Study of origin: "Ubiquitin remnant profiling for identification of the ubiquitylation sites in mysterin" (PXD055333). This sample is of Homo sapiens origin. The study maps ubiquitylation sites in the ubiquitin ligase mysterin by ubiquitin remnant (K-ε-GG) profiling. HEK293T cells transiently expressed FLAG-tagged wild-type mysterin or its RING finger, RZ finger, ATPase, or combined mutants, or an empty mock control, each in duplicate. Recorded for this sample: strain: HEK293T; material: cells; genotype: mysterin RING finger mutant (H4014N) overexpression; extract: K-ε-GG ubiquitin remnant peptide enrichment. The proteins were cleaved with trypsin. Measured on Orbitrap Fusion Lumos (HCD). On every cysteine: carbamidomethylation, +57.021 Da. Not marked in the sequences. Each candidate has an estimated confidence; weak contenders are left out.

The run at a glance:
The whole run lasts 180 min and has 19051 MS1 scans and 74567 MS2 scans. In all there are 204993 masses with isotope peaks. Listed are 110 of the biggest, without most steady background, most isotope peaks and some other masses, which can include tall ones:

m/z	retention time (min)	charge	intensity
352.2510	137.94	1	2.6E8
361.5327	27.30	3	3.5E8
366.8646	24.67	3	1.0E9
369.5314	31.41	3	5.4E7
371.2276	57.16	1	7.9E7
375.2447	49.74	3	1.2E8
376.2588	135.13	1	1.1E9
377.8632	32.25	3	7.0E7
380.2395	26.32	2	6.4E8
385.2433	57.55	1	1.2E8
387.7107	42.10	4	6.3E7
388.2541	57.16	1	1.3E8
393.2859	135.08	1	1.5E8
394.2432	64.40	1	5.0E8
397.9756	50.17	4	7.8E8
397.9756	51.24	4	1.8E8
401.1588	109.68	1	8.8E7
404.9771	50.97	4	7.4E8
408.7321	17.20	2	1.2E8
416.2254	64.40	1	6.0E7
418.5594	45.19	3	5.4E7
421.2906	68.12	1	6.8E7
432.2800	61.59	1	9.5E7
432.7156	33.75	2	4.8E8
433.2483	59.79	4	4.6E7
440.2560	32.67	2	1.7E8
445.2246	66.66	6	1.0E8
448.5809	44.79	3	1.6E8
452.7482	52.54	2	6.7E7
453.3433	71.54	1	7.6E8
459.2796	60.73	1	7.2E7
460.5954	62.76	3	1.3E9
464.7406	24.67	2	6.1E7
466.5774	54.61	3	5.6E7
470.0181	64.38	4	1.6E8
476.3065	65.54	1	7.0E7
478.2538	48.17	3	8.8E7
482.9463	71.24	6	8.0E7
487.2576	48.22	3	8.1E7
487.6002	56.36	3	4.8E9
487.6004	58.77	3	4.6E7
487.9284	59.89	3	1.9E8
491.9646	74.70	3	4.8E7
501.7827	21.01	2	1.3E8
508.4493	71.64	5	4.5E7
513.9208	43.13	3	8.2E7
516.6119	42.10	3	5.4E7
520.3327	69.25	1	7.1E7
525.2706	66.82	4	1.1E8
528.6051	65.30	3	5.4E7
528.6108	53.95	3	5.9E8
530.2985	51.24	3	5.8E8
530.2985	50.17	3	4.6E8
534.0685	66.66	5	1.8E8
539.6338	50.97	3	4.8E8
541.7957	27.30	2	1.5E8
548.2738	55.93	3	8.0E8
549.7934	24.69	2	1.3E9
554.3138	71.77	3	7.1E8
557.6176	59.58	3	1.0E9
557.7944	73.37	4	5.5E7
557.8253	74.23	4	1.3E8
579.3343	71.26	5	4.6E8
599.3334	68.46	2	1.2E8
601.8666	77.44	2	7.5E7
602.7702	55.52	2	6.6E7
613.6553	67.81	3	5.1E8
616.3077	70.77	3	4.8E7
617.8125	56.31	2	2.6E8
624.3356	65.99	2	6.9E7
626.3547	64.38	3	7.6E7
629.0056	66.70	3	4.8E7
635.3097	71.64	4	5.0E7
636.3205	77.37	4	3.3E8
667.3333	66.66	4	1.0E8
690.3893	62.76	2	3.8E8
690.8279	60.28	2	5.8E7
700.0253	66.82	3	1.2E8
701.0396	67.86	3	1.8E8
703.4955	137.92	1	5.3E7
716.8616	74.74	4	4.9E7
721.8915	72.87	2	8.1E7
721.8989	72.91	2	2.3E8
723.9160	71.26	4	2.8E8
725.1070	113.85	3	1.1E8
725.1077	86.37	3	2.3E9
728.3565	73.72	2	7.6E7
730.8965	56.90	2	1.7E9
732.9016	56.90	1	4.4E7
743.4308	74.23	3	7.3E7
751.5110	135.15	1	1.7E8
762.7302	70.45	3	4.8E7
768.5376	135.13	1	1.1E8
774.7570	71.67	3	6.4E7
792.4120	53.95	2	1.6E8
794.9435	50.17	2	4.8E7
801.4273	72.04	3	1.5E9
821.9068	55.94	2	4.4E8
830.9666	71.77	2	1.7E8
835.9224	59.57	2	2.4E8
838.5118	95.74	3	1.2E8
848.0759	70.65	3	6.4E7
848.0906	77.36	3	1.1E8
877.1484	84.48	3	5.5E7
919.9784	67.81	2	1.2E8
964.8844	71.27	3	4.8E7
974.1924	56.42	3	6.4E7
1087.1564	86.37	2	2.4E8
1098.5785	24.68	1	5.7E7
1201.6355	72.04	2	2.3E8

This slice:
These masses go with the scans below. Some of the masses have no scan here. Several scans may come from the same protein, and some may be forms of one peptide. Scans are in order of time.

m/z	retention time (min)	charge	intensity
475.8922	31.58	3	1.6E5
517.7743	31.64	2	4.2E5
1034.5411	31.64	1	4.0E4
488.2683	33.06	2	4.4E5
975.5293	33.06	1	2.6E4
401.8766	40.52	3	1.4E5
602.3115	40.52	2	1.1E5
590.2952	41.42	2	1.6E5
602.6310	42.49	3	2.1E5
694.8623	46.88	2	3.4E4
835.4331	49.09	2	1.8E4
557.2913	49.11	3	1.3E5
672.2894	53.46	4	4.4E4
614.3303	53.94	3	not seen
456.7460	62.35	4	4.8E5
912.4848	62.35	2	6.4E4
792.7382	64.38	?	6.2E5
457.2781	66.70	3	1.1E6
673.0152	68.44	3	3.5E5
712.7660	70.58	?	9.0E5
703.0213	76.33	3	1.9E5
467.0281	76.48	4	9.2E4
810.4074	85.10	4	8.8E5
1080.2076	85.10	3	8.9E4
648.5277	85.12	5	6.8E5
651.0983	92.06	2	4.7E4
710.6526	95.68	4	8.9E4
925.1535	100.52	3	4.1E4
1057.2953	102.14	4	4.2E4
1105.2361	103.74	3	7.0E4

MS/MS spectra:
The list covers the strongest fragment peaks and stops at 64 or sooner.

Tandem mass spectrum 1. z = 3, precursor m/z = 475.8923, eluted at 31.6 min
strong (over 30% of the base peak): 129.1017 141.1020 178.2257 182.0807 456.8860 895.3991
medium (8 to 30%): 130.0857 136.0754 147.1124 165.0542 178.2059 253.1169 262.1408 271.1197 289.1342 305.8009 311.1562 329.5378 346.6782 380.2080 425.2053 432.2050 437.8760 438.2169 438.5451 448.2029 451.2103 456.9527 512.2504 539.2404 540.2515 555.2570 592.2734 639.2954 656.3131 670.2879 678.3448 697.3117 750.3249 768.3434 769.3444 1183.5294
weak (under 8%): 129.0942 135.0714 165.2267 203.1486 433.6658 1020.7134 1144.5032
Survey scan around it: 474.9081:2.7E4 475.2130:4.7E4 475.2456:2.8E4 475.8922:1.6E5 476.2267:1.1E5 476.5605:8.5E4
Annotated peaks:
  147.11 y1+ +K
  262.14 y2+ +D
  425.21 y3+ +Y
  539.24 y4+ +N
  670.29 y5+ +M
  895.40 y7+ +PQ
  448.20 y7++
  512.25 y8++ +K
  1183.53 y9+ +C
  592.27 y9++
  129.10 y1-H2O+
  130.09 y1-NH3+
  136.08 immonium Y
Rank 1: K[GG]CKPQMNYDK
Assignment confidence: 0.90
Other contenders: KCK[GG]PQMNYDK (prob. 0.10)
Source protein: ETS domain-containing transcription factor ERF (ERF, P50548) (or a close relative)

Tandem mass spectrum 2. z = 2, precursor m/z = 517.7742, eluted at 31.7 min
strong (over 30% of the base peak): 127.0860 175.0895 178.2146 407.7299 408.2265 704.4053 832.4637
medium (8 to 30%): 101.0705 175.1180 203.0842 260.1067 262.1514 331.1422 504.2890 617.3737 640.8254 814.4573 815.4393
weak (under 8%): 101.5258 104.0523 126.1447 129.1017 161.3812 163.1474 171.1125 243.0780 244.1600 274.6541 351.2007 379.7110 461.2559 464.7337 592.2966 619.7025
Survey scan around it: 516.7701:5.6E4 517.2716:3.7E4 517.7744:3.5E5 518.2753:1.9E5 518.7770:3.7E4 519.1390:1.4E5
Annotated peaks:
  175.12 y1+ +R
  262.15 y2+ +S
  504.29 y3+ +K[GG]
  617.37 y4+ +L
  704.41 y5+ +S
  832.46 y6+ +Q
  203.08 b2+ +AM
  331.14 b3+ +Q
  814.46 y6-H2O+
  815.44 y6-NH3+
  407.73 y6-H2O++
  408.23 y6-NH3++
  175.09 a2+
  260.11 int(MQ)
  101.07 immonium Q
  104.05 immonium M
Rank 1: AMQSLK[GG]SR
Assignment confidence: 0.99
Source protein: Small ribosomal subunit protein eS10 (RPS10, P46783) (or a close relative)

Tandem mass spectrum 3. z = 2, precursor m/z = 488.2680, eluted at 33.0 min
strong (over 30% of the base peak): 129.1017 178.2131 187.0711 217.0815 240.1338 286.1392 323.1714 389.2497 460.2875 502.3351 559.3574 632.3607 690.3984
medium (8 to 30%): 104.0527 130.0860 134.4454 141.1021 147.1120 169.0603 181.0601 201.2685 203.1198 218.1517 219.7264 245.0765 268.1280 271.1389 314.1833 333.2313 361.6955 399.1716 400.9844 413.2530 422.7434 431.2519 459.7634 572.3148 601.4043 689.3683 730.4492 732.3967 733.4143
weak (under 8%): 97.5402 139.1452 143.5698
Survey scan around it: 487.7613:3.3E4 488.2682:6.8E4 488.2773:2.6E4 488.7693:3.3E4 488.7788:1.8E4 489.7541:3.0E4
Annotated peaks:
  147.11 y1+ +K
  389.25 y2+ +K[GG]
  460.29 y3+ +A
  559.36 y4+ +V
  690.40 y5+ +M
  187.07 b2+ +EG
  286.14 b3+ +V
  129.10 y1-H2O+
  130.09 y1-NH3+
  169.06 b2-H2O+
  268.13 b3-H2O+
  399.17 b4-H2O+
  314.18 int(AK[GG])
  413.25 int(VAK[GG])
  104.05 immonium M
Rank 1: EGVMVAK[GG]K
Assignment confidence: 0.99
Source protein: Small ribosomal subunit protein eS10 (RPS10, P46783) (or a close relative)

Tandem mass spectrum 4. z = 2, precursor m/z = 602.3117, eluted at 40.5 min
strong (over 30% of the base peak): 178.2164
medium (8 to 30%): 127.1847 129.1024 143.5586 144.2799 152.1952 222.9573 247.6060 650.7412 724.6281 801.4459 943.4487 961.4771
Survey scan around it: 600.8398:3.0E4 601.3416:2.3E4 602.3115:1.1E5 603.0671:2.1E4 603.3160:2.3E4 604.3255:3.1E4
Annotated peaks:
  801.45 y8+
  961.48 y9+ +C
  943.45 b8+
  129.10 y1-H2O+
Rank 1: K[GG]CAADLGLNK
Assignment confidence: 0.90
Source protein: Adenosine 5'-monophosphoramidase HINT1 (HINT1, P49773)

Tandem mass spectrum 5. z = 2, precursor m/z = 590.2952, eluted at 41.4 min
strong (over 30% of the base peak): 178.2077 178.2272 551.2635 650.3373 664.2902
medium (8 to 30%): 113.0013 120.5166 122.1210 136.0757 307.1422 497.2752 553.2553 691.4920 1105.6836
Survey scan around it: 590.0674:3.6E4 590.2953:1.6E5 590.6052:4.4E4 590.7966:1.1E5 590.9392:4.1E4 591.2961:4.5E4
Annotated peaks:
  307.14 y2+ +CK
  551.26 y4+ +PF
  650.34 y5+ +V
Rank 1: EASK[GG]VPFCK
Assignment confidence: 0.90
Source protein: TraB domain-containing protein (TRABD, Q9H4I3)

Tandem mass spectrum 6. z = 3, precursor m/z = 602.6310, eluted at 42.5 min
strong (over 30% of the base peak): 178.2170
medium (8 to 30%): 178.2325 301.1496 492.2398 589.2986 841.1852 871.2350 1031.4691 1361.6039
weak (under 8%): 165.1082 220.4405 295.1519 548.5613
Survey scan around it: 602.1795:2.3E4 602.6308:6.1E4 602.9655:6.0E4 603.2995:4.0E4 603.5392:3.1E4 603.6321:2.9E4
Annotated peaks:
  492.24 y4+
  295.15 y5++ +P
  1031.47 y10+
  589.30 b4+
Rank 1: FQK[GG]ASVSGPNSPSETR
Assignment confidence: 0.90
Source protein: E3 ubiquitin-protein ligase Midline-1 (MID1, O15344)

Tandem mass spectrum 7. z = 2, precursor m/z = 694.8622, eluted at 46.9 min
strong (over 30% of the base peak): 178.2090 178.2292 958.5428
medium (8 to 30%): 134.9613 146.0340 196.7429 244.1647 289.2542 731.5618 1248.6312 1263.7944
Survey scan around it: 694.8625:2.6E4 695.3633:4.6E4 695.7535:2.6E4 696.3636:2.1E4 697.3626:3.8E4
Annotated peaks:
  244.16 y2+ +PK
  958.54 y7+
Rank 1: TNSQPFK[GG]LDPK
Assignment confidence: 0.60
Source protein: E3 ubiquitin-protein ligase Midline-1 (MID1, O15344) (or a close relative), if the peptide is right

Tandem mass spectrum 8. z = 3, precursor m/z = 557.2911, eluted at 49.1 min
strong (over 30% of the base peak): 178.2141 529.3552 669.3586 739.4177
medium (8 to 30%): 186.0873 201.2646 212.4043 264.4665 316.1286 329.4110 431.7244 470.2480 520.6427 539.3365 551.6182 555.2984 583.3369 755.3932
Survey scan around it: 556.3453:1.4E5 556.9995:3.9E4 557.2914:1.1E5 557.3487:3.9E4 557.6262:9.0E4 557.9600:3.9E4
Annotated peaks:
  470.25 y4+
  583.34 y5+ +L
  739.42 y7+ +GV
  669.36 y11++
  186.09 b2+ +QG
  316.13 b3-NH3+
  551.62 p-NH3+++
Rank 1: QGFPMK[GG]QGVLTHGR
Assignment confidence: 0.90
Source protein: Small ribosomal subunit protein eS6 (RPS6, P62753)

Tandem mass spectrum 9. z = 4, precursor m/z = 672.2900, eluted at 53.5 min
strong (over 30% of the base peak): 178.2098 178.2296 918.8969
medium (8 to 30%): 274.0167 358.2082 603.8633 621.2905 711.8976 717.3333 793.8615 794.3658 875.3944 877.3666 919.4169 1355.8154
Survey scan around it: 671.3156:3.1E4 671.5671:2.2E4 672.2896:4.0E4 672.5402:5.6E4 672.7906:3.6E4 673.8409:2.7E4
Annotated peaks:
  358.21 y3+ +PNK
  793.86 y12++
  875.39 y13++ +Y
  918.90 y14++ +S
  794.37 y12++ iso1
Rank 1: TCVTCEVSYCDECLK[GG]ATHPNK
Assignment confidence: 0.60
Source protein: E3 ubiquitin-protein ligase Midline-1 (MID1, O15344), if the peptide is right

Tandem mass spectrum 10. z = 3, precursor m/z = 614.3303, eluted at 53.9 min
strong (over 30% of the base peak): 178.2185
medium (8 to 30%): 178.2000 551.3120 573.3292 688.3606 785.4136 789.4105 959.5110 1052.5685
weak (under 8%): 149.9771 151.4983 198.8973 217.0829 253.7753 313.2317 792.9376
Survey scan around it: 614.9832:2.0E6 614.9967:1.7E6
Annotated peaks:
  573.33 y5+
  688.36 y6+ +D
  789.41 y7+ +T
  959.51 y9+ +GL
  785.41 b6+
  1052.57 b9+ +PGL
Rank 1: K[GG]GEKDIPGLTDTTVPR
Assignment confidence: 0.45
Other contenders: KGEK[GG]DIPGLTDTTVPR (prob. 0.45)
Source protein: Small ribosomal subunit protein eS6 (RPS6, P62753)

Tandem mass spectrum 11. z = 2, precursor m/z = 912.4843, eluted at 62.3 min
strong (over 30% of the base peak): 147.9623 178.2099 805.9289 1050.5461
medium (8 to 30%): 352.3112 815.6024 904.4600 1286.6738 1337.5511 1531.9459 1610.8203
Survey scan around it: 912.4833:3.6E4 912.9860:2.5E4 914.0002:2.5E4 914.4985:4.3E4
Annotated peaks:
  1050.55 y8+
  1286.67 y10+ +HV
  1610.82 y13+ +PNL
  805.93 y13++
Rank 1: NVPNLHVMK[GG]AMQSLK
Assignment confidence: 0.50
Other contenders: NVPNLHVMKAMQSLK[GG] (prob. 0.05)
Source protein: Small ribosomal subunit protein eS10 (RPS10, P46783) (or a close relative), if the peptide is right

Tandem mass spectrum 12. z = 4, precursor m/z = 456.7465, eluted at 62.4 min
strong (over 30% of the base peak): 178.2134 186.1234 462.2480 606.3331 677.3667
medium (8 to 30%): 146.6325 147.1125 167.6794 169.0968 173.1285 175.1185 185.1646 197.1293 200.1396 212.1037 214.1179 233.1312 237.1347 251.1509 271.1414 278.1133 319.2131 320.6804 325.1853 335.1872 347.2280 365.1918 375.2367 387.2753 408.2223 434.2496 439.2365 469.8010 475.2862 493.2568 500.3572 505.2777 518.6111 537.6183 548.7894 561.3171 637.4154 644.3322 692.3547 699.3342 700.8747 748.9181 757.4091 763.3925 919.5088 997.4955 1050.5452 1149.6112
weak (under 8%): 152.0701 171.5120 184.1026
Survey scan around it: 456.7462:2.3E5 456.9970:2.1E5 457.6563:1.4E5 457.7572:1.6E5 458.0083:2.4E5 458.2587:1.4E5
Annotated peaks:
  147.11 y1+ +K
  347.23 y3+ +SL
  475.29 y4+ +Q
  606.33 y5+ +M
  677.37 y6+ +A
  919.51 y7+ +K[GG]
  1050.55 y8+ +M
  1149.61 y9+ +V
  757.41 y12++ +NLH
  505.28 y12+++
  537.62 y13+++ +P
  214.12 b2+ +NV
  493.26 b12+++
  186.12 a2+
  325.19 int(PNL)
  365.19 int(NLH)
  462.25 int(PNLH)
  561.32 int(PNLHV)
  692.35 int(PNLHVM)
Rank 1: NVPNLHVMK[GG]AMQSLK
Assignment confidence: 0.99
Source protein: Small ribosomal subunit protein eS10 (RPS10, P46783) (or a close relative)

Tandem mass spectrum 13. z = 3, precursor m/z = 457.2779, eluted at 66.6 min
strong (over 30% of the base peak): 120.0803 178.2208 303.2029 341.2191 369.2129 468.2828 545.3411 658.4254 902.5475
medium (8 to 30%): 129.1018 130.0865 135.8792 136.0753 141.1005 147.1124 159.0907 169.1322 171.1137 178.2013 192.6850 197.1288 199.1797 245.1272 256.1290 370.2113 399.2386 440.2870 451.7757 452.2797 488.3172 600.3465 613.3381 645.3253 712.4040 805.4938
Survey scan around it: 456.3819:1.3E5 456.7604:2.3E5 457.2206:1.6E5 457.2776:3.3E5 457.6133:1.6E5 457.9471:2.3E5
Annotated peaks:
  147.11 y1+ +K
  303.20 y3+ +GV
  545.34 y4+ +K[GG]
  658.43 y5+ +I
  805.49 y6+ +F
  902.55 y7+ +P
  451.78 y7++
  197.13 b2+ +VP
  468.28 b5+ +TGL
  712.40 b7+ +PF
  129.10 y1-H2O+
  130.09 y1-NH3+
  169.13 a2+
  440.29 a5+
  171.11 int(GL)
  245.13 int(PF)
  256.13 int(PTG)
  369.21 int(PTGL)
  399.24 int(K[GG]GV)
  600.35 int(PFIK[GG])
  613.34 int(PTGLPF)
  120.08 immonium F
Rank 1: VPTGLPFIK[GG]GVK
Assignment confidence: 0.99
Source protein: Protein-S-isoprenylcysteine O-methyltransferase (ICMT, O60725)

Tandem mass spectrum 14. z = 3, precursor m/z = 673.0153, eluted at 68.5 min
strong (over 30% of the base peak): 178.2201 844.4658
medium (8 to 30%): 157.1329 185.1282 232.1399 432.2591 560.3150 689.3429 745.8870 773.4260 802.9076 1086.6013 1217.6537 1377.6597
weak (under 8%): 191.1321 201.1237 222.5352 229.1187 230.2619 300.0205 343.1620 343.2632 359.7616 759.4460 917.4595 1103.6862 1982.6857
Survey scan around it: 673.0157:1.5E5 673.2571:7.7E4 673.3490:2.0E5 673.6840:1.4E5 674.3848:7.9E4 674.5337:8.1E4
Annotated peaks:
  232.14 y2+ +GR
  432.26 y4+ +SI
  560.32 y5+ +Q
  773.43 y7+ +VN
  844.47 y8+ +A
  1086.60 y9+ +K[GG]
  1217.65 y10+ +M
  1377.66 y11+ +C
  689.34 y11++
  745.89 y12++ +L
  802.91 y13++ +N
  185.13 b2+ +AL
  157.13 a2+
  201.12 int(SI)
  229.12 int(VE)
  343.16 int(VEN)
Rank 1: ALVENLCMK[GG]AVNQSIGR
Assignment confidence: 0.99
Source protein: Isoform 2 of ATP-dependent DNA helicase DDX11 (DDX11, Q96FC9-2) (or a close relative)

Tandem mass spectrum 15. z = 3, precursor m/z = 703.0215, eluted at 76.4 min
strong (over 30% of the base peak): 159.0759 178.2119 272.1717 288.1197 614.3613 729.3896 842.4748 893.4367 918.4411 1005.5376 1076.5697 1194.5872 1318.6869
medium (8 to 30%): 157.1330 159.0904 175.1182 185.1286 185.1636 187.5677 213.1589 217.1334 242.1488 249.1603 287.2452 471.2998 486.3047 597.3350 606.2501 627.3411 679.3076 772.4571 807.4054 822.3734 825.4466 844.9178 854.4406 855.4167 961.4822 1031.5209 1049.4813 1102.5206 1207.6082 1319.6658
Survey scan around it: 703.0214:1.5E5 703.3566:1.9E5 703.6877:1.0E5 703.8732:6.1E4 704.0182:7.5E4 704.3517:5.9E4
Annotated peaks:
  175.12 y1+ +R
  272.17 y2+ +P
  486.30 y4+ +TL
  614.36 y5+ +Q
  729.39 y6+ +D
  842.47 y7+ +L
  1005.54 y8+ +Y
  1076.57 y9+ +A
  1207.61 y10+ +M
  159.08 b2+ +SA
  288.12 b3+ +E
  1102.52 b9+
  918.44 b15++
  597.34 y5-NH3+
  825.45 y7-NH3+
  844.92 y13-H2O++
  242.15 int(LQ)
Rank 1: SAELQEK[GG]MAYLDQTLPR
Assignment confidence: 0.99
Source protein: Isoform 2 of ATP-dependent DNA helicase DDX11 (DDX11, Q96FC9-2) (or a close relative)

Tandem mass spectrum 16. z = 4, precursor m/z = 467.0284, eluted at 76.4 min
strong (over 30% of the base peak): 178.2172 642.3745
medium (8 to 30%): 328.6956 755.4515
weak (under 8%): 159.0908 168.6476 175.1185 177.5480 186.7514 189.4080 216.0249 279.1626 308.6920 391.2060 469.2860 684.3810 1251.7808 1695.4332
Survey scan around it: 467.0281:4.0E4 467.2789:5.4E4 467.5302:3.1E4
Annotated peaks:
  175.12 y1+ +R
  642.37 y5+
  755.45 y6+ +L
  391.21 b3+ +YAR
  684.38 b6+ +PPV
  159.09 immonium W
Rank 1: YARPPVLAK[GG]LPAWIR
Assignment confidence: 0.90
Source protein: Isoform 2 of ATP-dependent DNA helicase DDX11 (DDX11, Q96FC9-2) (or a close relative)

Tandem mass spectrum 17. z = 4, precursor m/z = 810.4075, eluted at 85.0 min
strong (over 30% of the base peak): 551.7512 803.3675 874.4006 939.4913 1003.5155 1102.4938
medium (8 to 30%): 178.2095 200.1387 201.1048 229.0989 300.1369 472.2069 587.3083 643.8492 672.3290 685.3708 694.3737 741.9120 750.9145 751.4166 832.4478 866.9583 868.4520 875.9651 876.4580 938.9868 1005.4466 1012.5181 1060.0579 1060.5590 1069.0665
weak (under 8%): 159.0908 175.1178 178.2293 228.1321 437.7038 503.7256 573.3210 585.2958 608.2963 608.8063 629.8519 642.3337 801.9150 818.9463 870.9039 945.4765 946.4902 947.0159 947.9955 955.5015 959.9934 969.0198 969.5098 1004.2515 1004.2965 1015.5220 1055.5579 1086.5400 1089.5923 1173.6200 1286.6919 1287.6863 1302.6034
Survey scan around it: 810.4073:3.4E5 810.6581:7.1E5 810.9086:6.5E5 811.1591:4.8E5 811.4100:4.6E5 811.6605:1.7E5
Annotated peaks:
  175.12 y1+ +R
  472.21 y3+ +CH
  585.30 y4+ +I
  672.33 y5+ +S
  803.37 y6+ +M
  874.40 y7+ +A
  437.70 y7++
  1005.45 y8+ +M
  1102.49 y9+ +P
  551.75 y9++
  608.30 y10++ +L
  1302.60 y11+ +S
  228.13 b2+ +NI
  642.33 b6+
  939.49 b9+ +PLS
  1173.62 b11+ +PH
  587.31 b11++
  1286.69 b12+ +I
  643.85 b12++
  694.37 b13++ +T
  750.91 b14++ +I
  832.45 b15++ +Y
  875.97 b16++ +S
  969.02 b17++ +W
  1012.52 b18++ +S
  1069.07 b19++ +L
  685.37 b13-H2O++
  741.91 b14-H2O++
  866.96 b16-H2O++
  959.99 b17-H2O++
  1003.52 b18-H2O++
  1060.06 b19-H2O++
  1060.56 b19-NH3++
  200.14 a2+
  201.10 int(PM-CO)
  229.10 int(PM)
  300.14 int(PMA)
  159.09 immonium W
  751.42 b14++ iso1
  1287.69 b12+ iso1
Rank 1: NIGSNRPLSPHITIYSWSLPMAMSICHR
Assignment confidence: 0.99
Source protein: Succinate dehydrogenase cytochrome b560 subunit, mitochondrial (SDHC, Q99643)

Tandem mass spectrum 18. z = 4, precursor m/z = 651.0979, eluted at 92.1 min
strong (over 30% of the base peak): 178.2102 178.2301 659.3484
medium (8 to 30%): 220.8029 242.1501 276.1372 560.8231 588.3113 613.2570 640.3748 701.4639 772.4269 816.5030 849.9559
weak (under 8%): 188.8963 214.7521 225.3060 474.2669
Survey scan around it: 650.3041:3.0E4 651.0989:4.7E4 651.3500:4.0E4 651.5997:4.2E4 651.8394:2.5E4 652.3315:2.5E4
Annotated peaks:
  474.27 y4+
  588.31 y5+ +N
  659.35 y6+ +A
  772.43 y7+ +L
  276.14 b2+ +FQ
  849.96 b14++
Rank 1: FQALKPK[GG]LLDTVDDMLANDIAR
Assignment confidence: 0.45
Other contenders: FQALK[GG]PKLLDTVDDMLANDIAR (prob. 0.45)
Source protein: EH domain-containing protein 1 (EHD1, Q9H4M9)

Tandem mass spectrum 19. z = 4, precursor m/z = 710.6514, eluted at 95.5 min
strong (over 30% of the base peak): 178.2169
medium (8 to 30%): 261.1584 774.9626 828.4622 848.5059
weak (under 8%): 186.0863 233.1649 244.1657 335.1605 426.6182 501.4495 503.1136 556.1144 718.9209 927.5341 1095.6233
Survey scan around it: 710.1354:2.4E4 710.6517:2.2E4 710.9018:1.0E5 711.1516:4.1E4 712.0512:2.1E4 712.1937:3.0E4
Annotated peaks:
  828.46 y7+
  927.53 y8+ +V
  1095.62 y10+ +PA
  774.96 y14++
  186.09 b2+ +QG
Rank 1: QGSLSQSTLK[GG]FLLLNPAVHFAQVVK
Assignment confidence: 0.90
Source protein: Isoform 2 of ATP-dependent DNA helicase DDX11 (DDX11, Q96FC9-2) (or a close relative)

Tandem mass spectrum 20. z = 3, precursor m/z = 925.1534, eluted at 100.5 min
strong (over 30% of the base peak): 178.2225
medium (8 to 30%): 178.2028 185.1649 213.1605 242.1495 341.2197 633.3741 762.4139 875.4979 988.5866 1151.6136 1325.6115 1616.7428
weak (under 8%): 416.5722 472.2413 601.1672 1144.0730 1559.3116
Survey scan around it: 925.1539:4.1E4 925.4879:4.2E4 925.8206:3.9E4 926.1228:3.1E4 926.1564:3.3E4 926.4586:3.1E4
Annotated peaks:
  633.37 y4+
  762.41 y5+ +E
  875.50 y6+ +L
  988.59 y7+ +L
  1151.61 y19++
  213.16 b2+ +VL
  472.24 b5+ +SGD
  185.16 a2+
  341.22 int(NLL)
Rank 1: VLSGDPQNLSDVDAFNLLLEMK[GG]LK
Assignment confidence: 0.90
Source protein: TraB domain-containing protein (TRABD, Q9H4I3)

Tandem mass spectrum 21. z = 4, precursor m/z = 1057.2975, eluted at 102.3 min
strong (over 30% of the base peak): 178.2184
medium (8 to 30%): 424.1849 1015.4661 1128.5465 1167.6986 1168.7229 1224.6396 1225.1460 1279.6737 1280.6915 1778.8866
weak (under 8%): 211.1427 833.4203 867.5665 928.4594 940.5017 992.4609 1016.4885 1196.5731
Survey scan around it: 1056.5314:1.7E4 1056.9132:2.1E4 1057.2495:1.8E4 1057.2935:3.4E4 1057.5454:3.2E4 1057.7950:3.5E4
Annotated peaks:
  940.50 y6+
  1279.67 y9+ +PLE
  1778.89 y14+
  1224.64 y20++
  1015.47 b9+
  1128.55 b10+ +I
  424.18 int(PPDN)
  1225.15 y20++ iso1
Rank 1: VVEFSCGHVIPPDNILPLVICSGISNQPLEFTFQK[GG]R picked at isotope +1
Assignment confidence: 0.60
Source protein: Isoform 2 of ATP-dependent DNA helicase DDX11 (DDX11, Q96FC9-2) (or a close relative), if the peptide is right

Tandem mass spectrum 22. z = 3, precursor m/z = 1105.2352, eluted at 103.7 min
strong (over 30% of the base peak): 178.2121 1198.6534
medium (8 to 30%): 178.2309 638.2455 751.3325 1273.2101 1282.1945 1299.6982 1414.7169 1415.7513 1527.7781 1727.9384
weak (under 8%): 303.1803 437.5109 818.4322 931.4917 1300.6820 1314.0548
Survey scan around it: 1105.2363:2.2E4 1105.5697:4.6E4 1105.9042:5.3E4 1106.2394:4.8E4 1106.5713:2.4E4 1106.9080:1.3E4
Annotated peaks:
  303.18 y2+ +QR
  931.49 y7+
  1198.65 y10+ +PGI
  1299.70 y11+ +T
  1414.72 y12+ +D
  1727.94 y15+ +SII
  1282.19 y23++
  638.25 b5+
  751.33 b6+ +L
  1273.21 y23-H2O++
Rank 1: FMCAQLPNPVLDSISIIDTPGILSGEK[GG]QR
Assignment confidence: 0.90
Source protein: EH domain-containing protein 1 (EHD1, Q9H4M9)

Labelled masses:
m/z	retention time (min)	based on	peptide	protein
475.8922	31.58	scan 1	K[GG]CKPQMNYDK (site uncertain)	ERF (or a close relative)
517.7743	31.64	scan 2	AMQSLK[GG]SR	RPS10 (or a close relative)
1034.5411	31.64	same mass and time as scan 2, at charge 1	AMQSLK[GG]SR	RPS10 (or a close relative)
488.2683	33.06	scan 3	EGVMVAK[GG]K	RPS10 (or a close relative)
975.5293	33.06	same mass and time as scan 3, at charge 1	EGVMVAK[GG]K	RPS10 (or a close relative)
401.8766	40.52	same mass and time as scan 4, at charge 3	K[GG]CAADLGLNK	HINT1
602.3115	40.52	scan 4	K[GG]CAADLGLNK	HINT1
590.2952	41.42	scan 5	EASK[GG]VPFCK	TRABD
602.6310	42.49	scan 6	FQK[GG]ASVSGPNSPSETR	MID1
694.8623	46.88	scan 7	TNSQPFK[GG]LDPK (uncertain)	MID1 (or a close relative), if the peptide is right
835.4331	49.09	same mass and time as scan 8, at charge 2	QGFPMK[GG]QGVLTHGR	RPS6
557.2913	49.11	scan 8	QGFPMK[GG]QGVLTHGR	RPS6
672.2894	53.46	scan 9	TCVTCEVSYCDECLK[GG]ATHPNK (uncertain)	MID1, if the peptide is right
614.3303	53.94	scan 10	K[GG]GEKDIPGLTDTTVPR (site uncertain)	RPS6
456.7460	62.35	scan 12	NVPNLHVMK[GG]AMQSLK	RPS10 (or a close relative)
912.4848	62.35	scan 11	NVPNLHVMK[GG]AMQSLK (uncertain)	RPS10 (or a close relative), if the peptide is right
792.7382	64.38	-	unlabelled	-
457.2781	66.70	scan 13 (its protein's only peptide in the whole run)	VPTGLPFIK[GG]GVK	ICMT (rests on one peptide)
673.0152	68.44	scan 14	ALVENLCMK[GG]AVNQSIGR	DDX11 (or a close relative)
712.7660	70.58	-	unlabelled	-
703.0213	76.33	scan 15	SAELQEK[GG]MAYLDQTLPR	DDX11 (or a close relative)
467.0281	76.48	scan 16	YARPPVLAK[GG]LPAWIR	DDX11 (or a close relative)
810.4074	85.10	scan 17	NIGSNRPLSPHITIYSWSLPMAMSICHR	SDHC
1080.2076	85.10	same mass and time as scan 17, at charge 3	NIGSNRPLSPHITIYSWSLPMAMSICHR	SDHC
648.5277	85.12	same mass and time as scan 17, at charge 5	NIGSNRPLSPHITIYSWSLPMAMSICHR	SDHC
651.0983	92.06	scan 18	FQALKPK[GG]LLDTVDDMLANDIAR (site uncertain)	EHD1
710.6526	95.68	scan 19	QGSLSQSTLK[GG]FLLLNPAVHFAQVVK	DDX11 (or a close relative)
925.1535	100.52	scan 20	VLSGDPQNLSDVDAFNLLLEMK[GG]LK	TRABD
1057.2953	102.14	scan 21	VVEFSCGHVIPPDNILPLVICSGISNQPLEFTFQK[GG]R picked at isotope +1 (uncertain)	DDX11 (or a close relative), if the peptide is right
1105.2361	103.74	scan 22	FMCAQLPNPVLDSISIIDTPGILSGEK[GG]QR	EHD1

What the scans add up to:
- Scans 2, 3 and 12: 3 peptides of Small ribosomal subunit protein eS10 (RPS10, P46783). These scans cover residues 18-25 and 39-55 of its 165 residues. Each could also come from a close relative. Scan 11 may belong here too.
- Scans 5 and 20: 2 peptides of TraB domain-containing protein (TRABD, Q9H4I3). These scans cover residues 29-52 and 177-185 of its 376 residues.
- Scans 8 and 10: 2 peptides of Small ribosomal subunit protein eS6 (RPS6, P62753). These scans cover residues 59-72 and 116-131 of its 249 residues.
- Scans 14, 15, 16 and 19: 4 peptides of Isoform 2 of ATP-dependent DNA helicase DDX11 (DDX11, Q96FC9-2). These scans cover residues 587-611, 805-821, 831-847 and 865-879 of its 906 residues. Each could also come from a close relative. Scan 21 may belong here too.
- Scans 18 and 22: 2 peptides of EH domain-containing protein 1 (EHD1, Q9H4M9). These scans cover residues 136-164 and 371-392 of its 534 residues.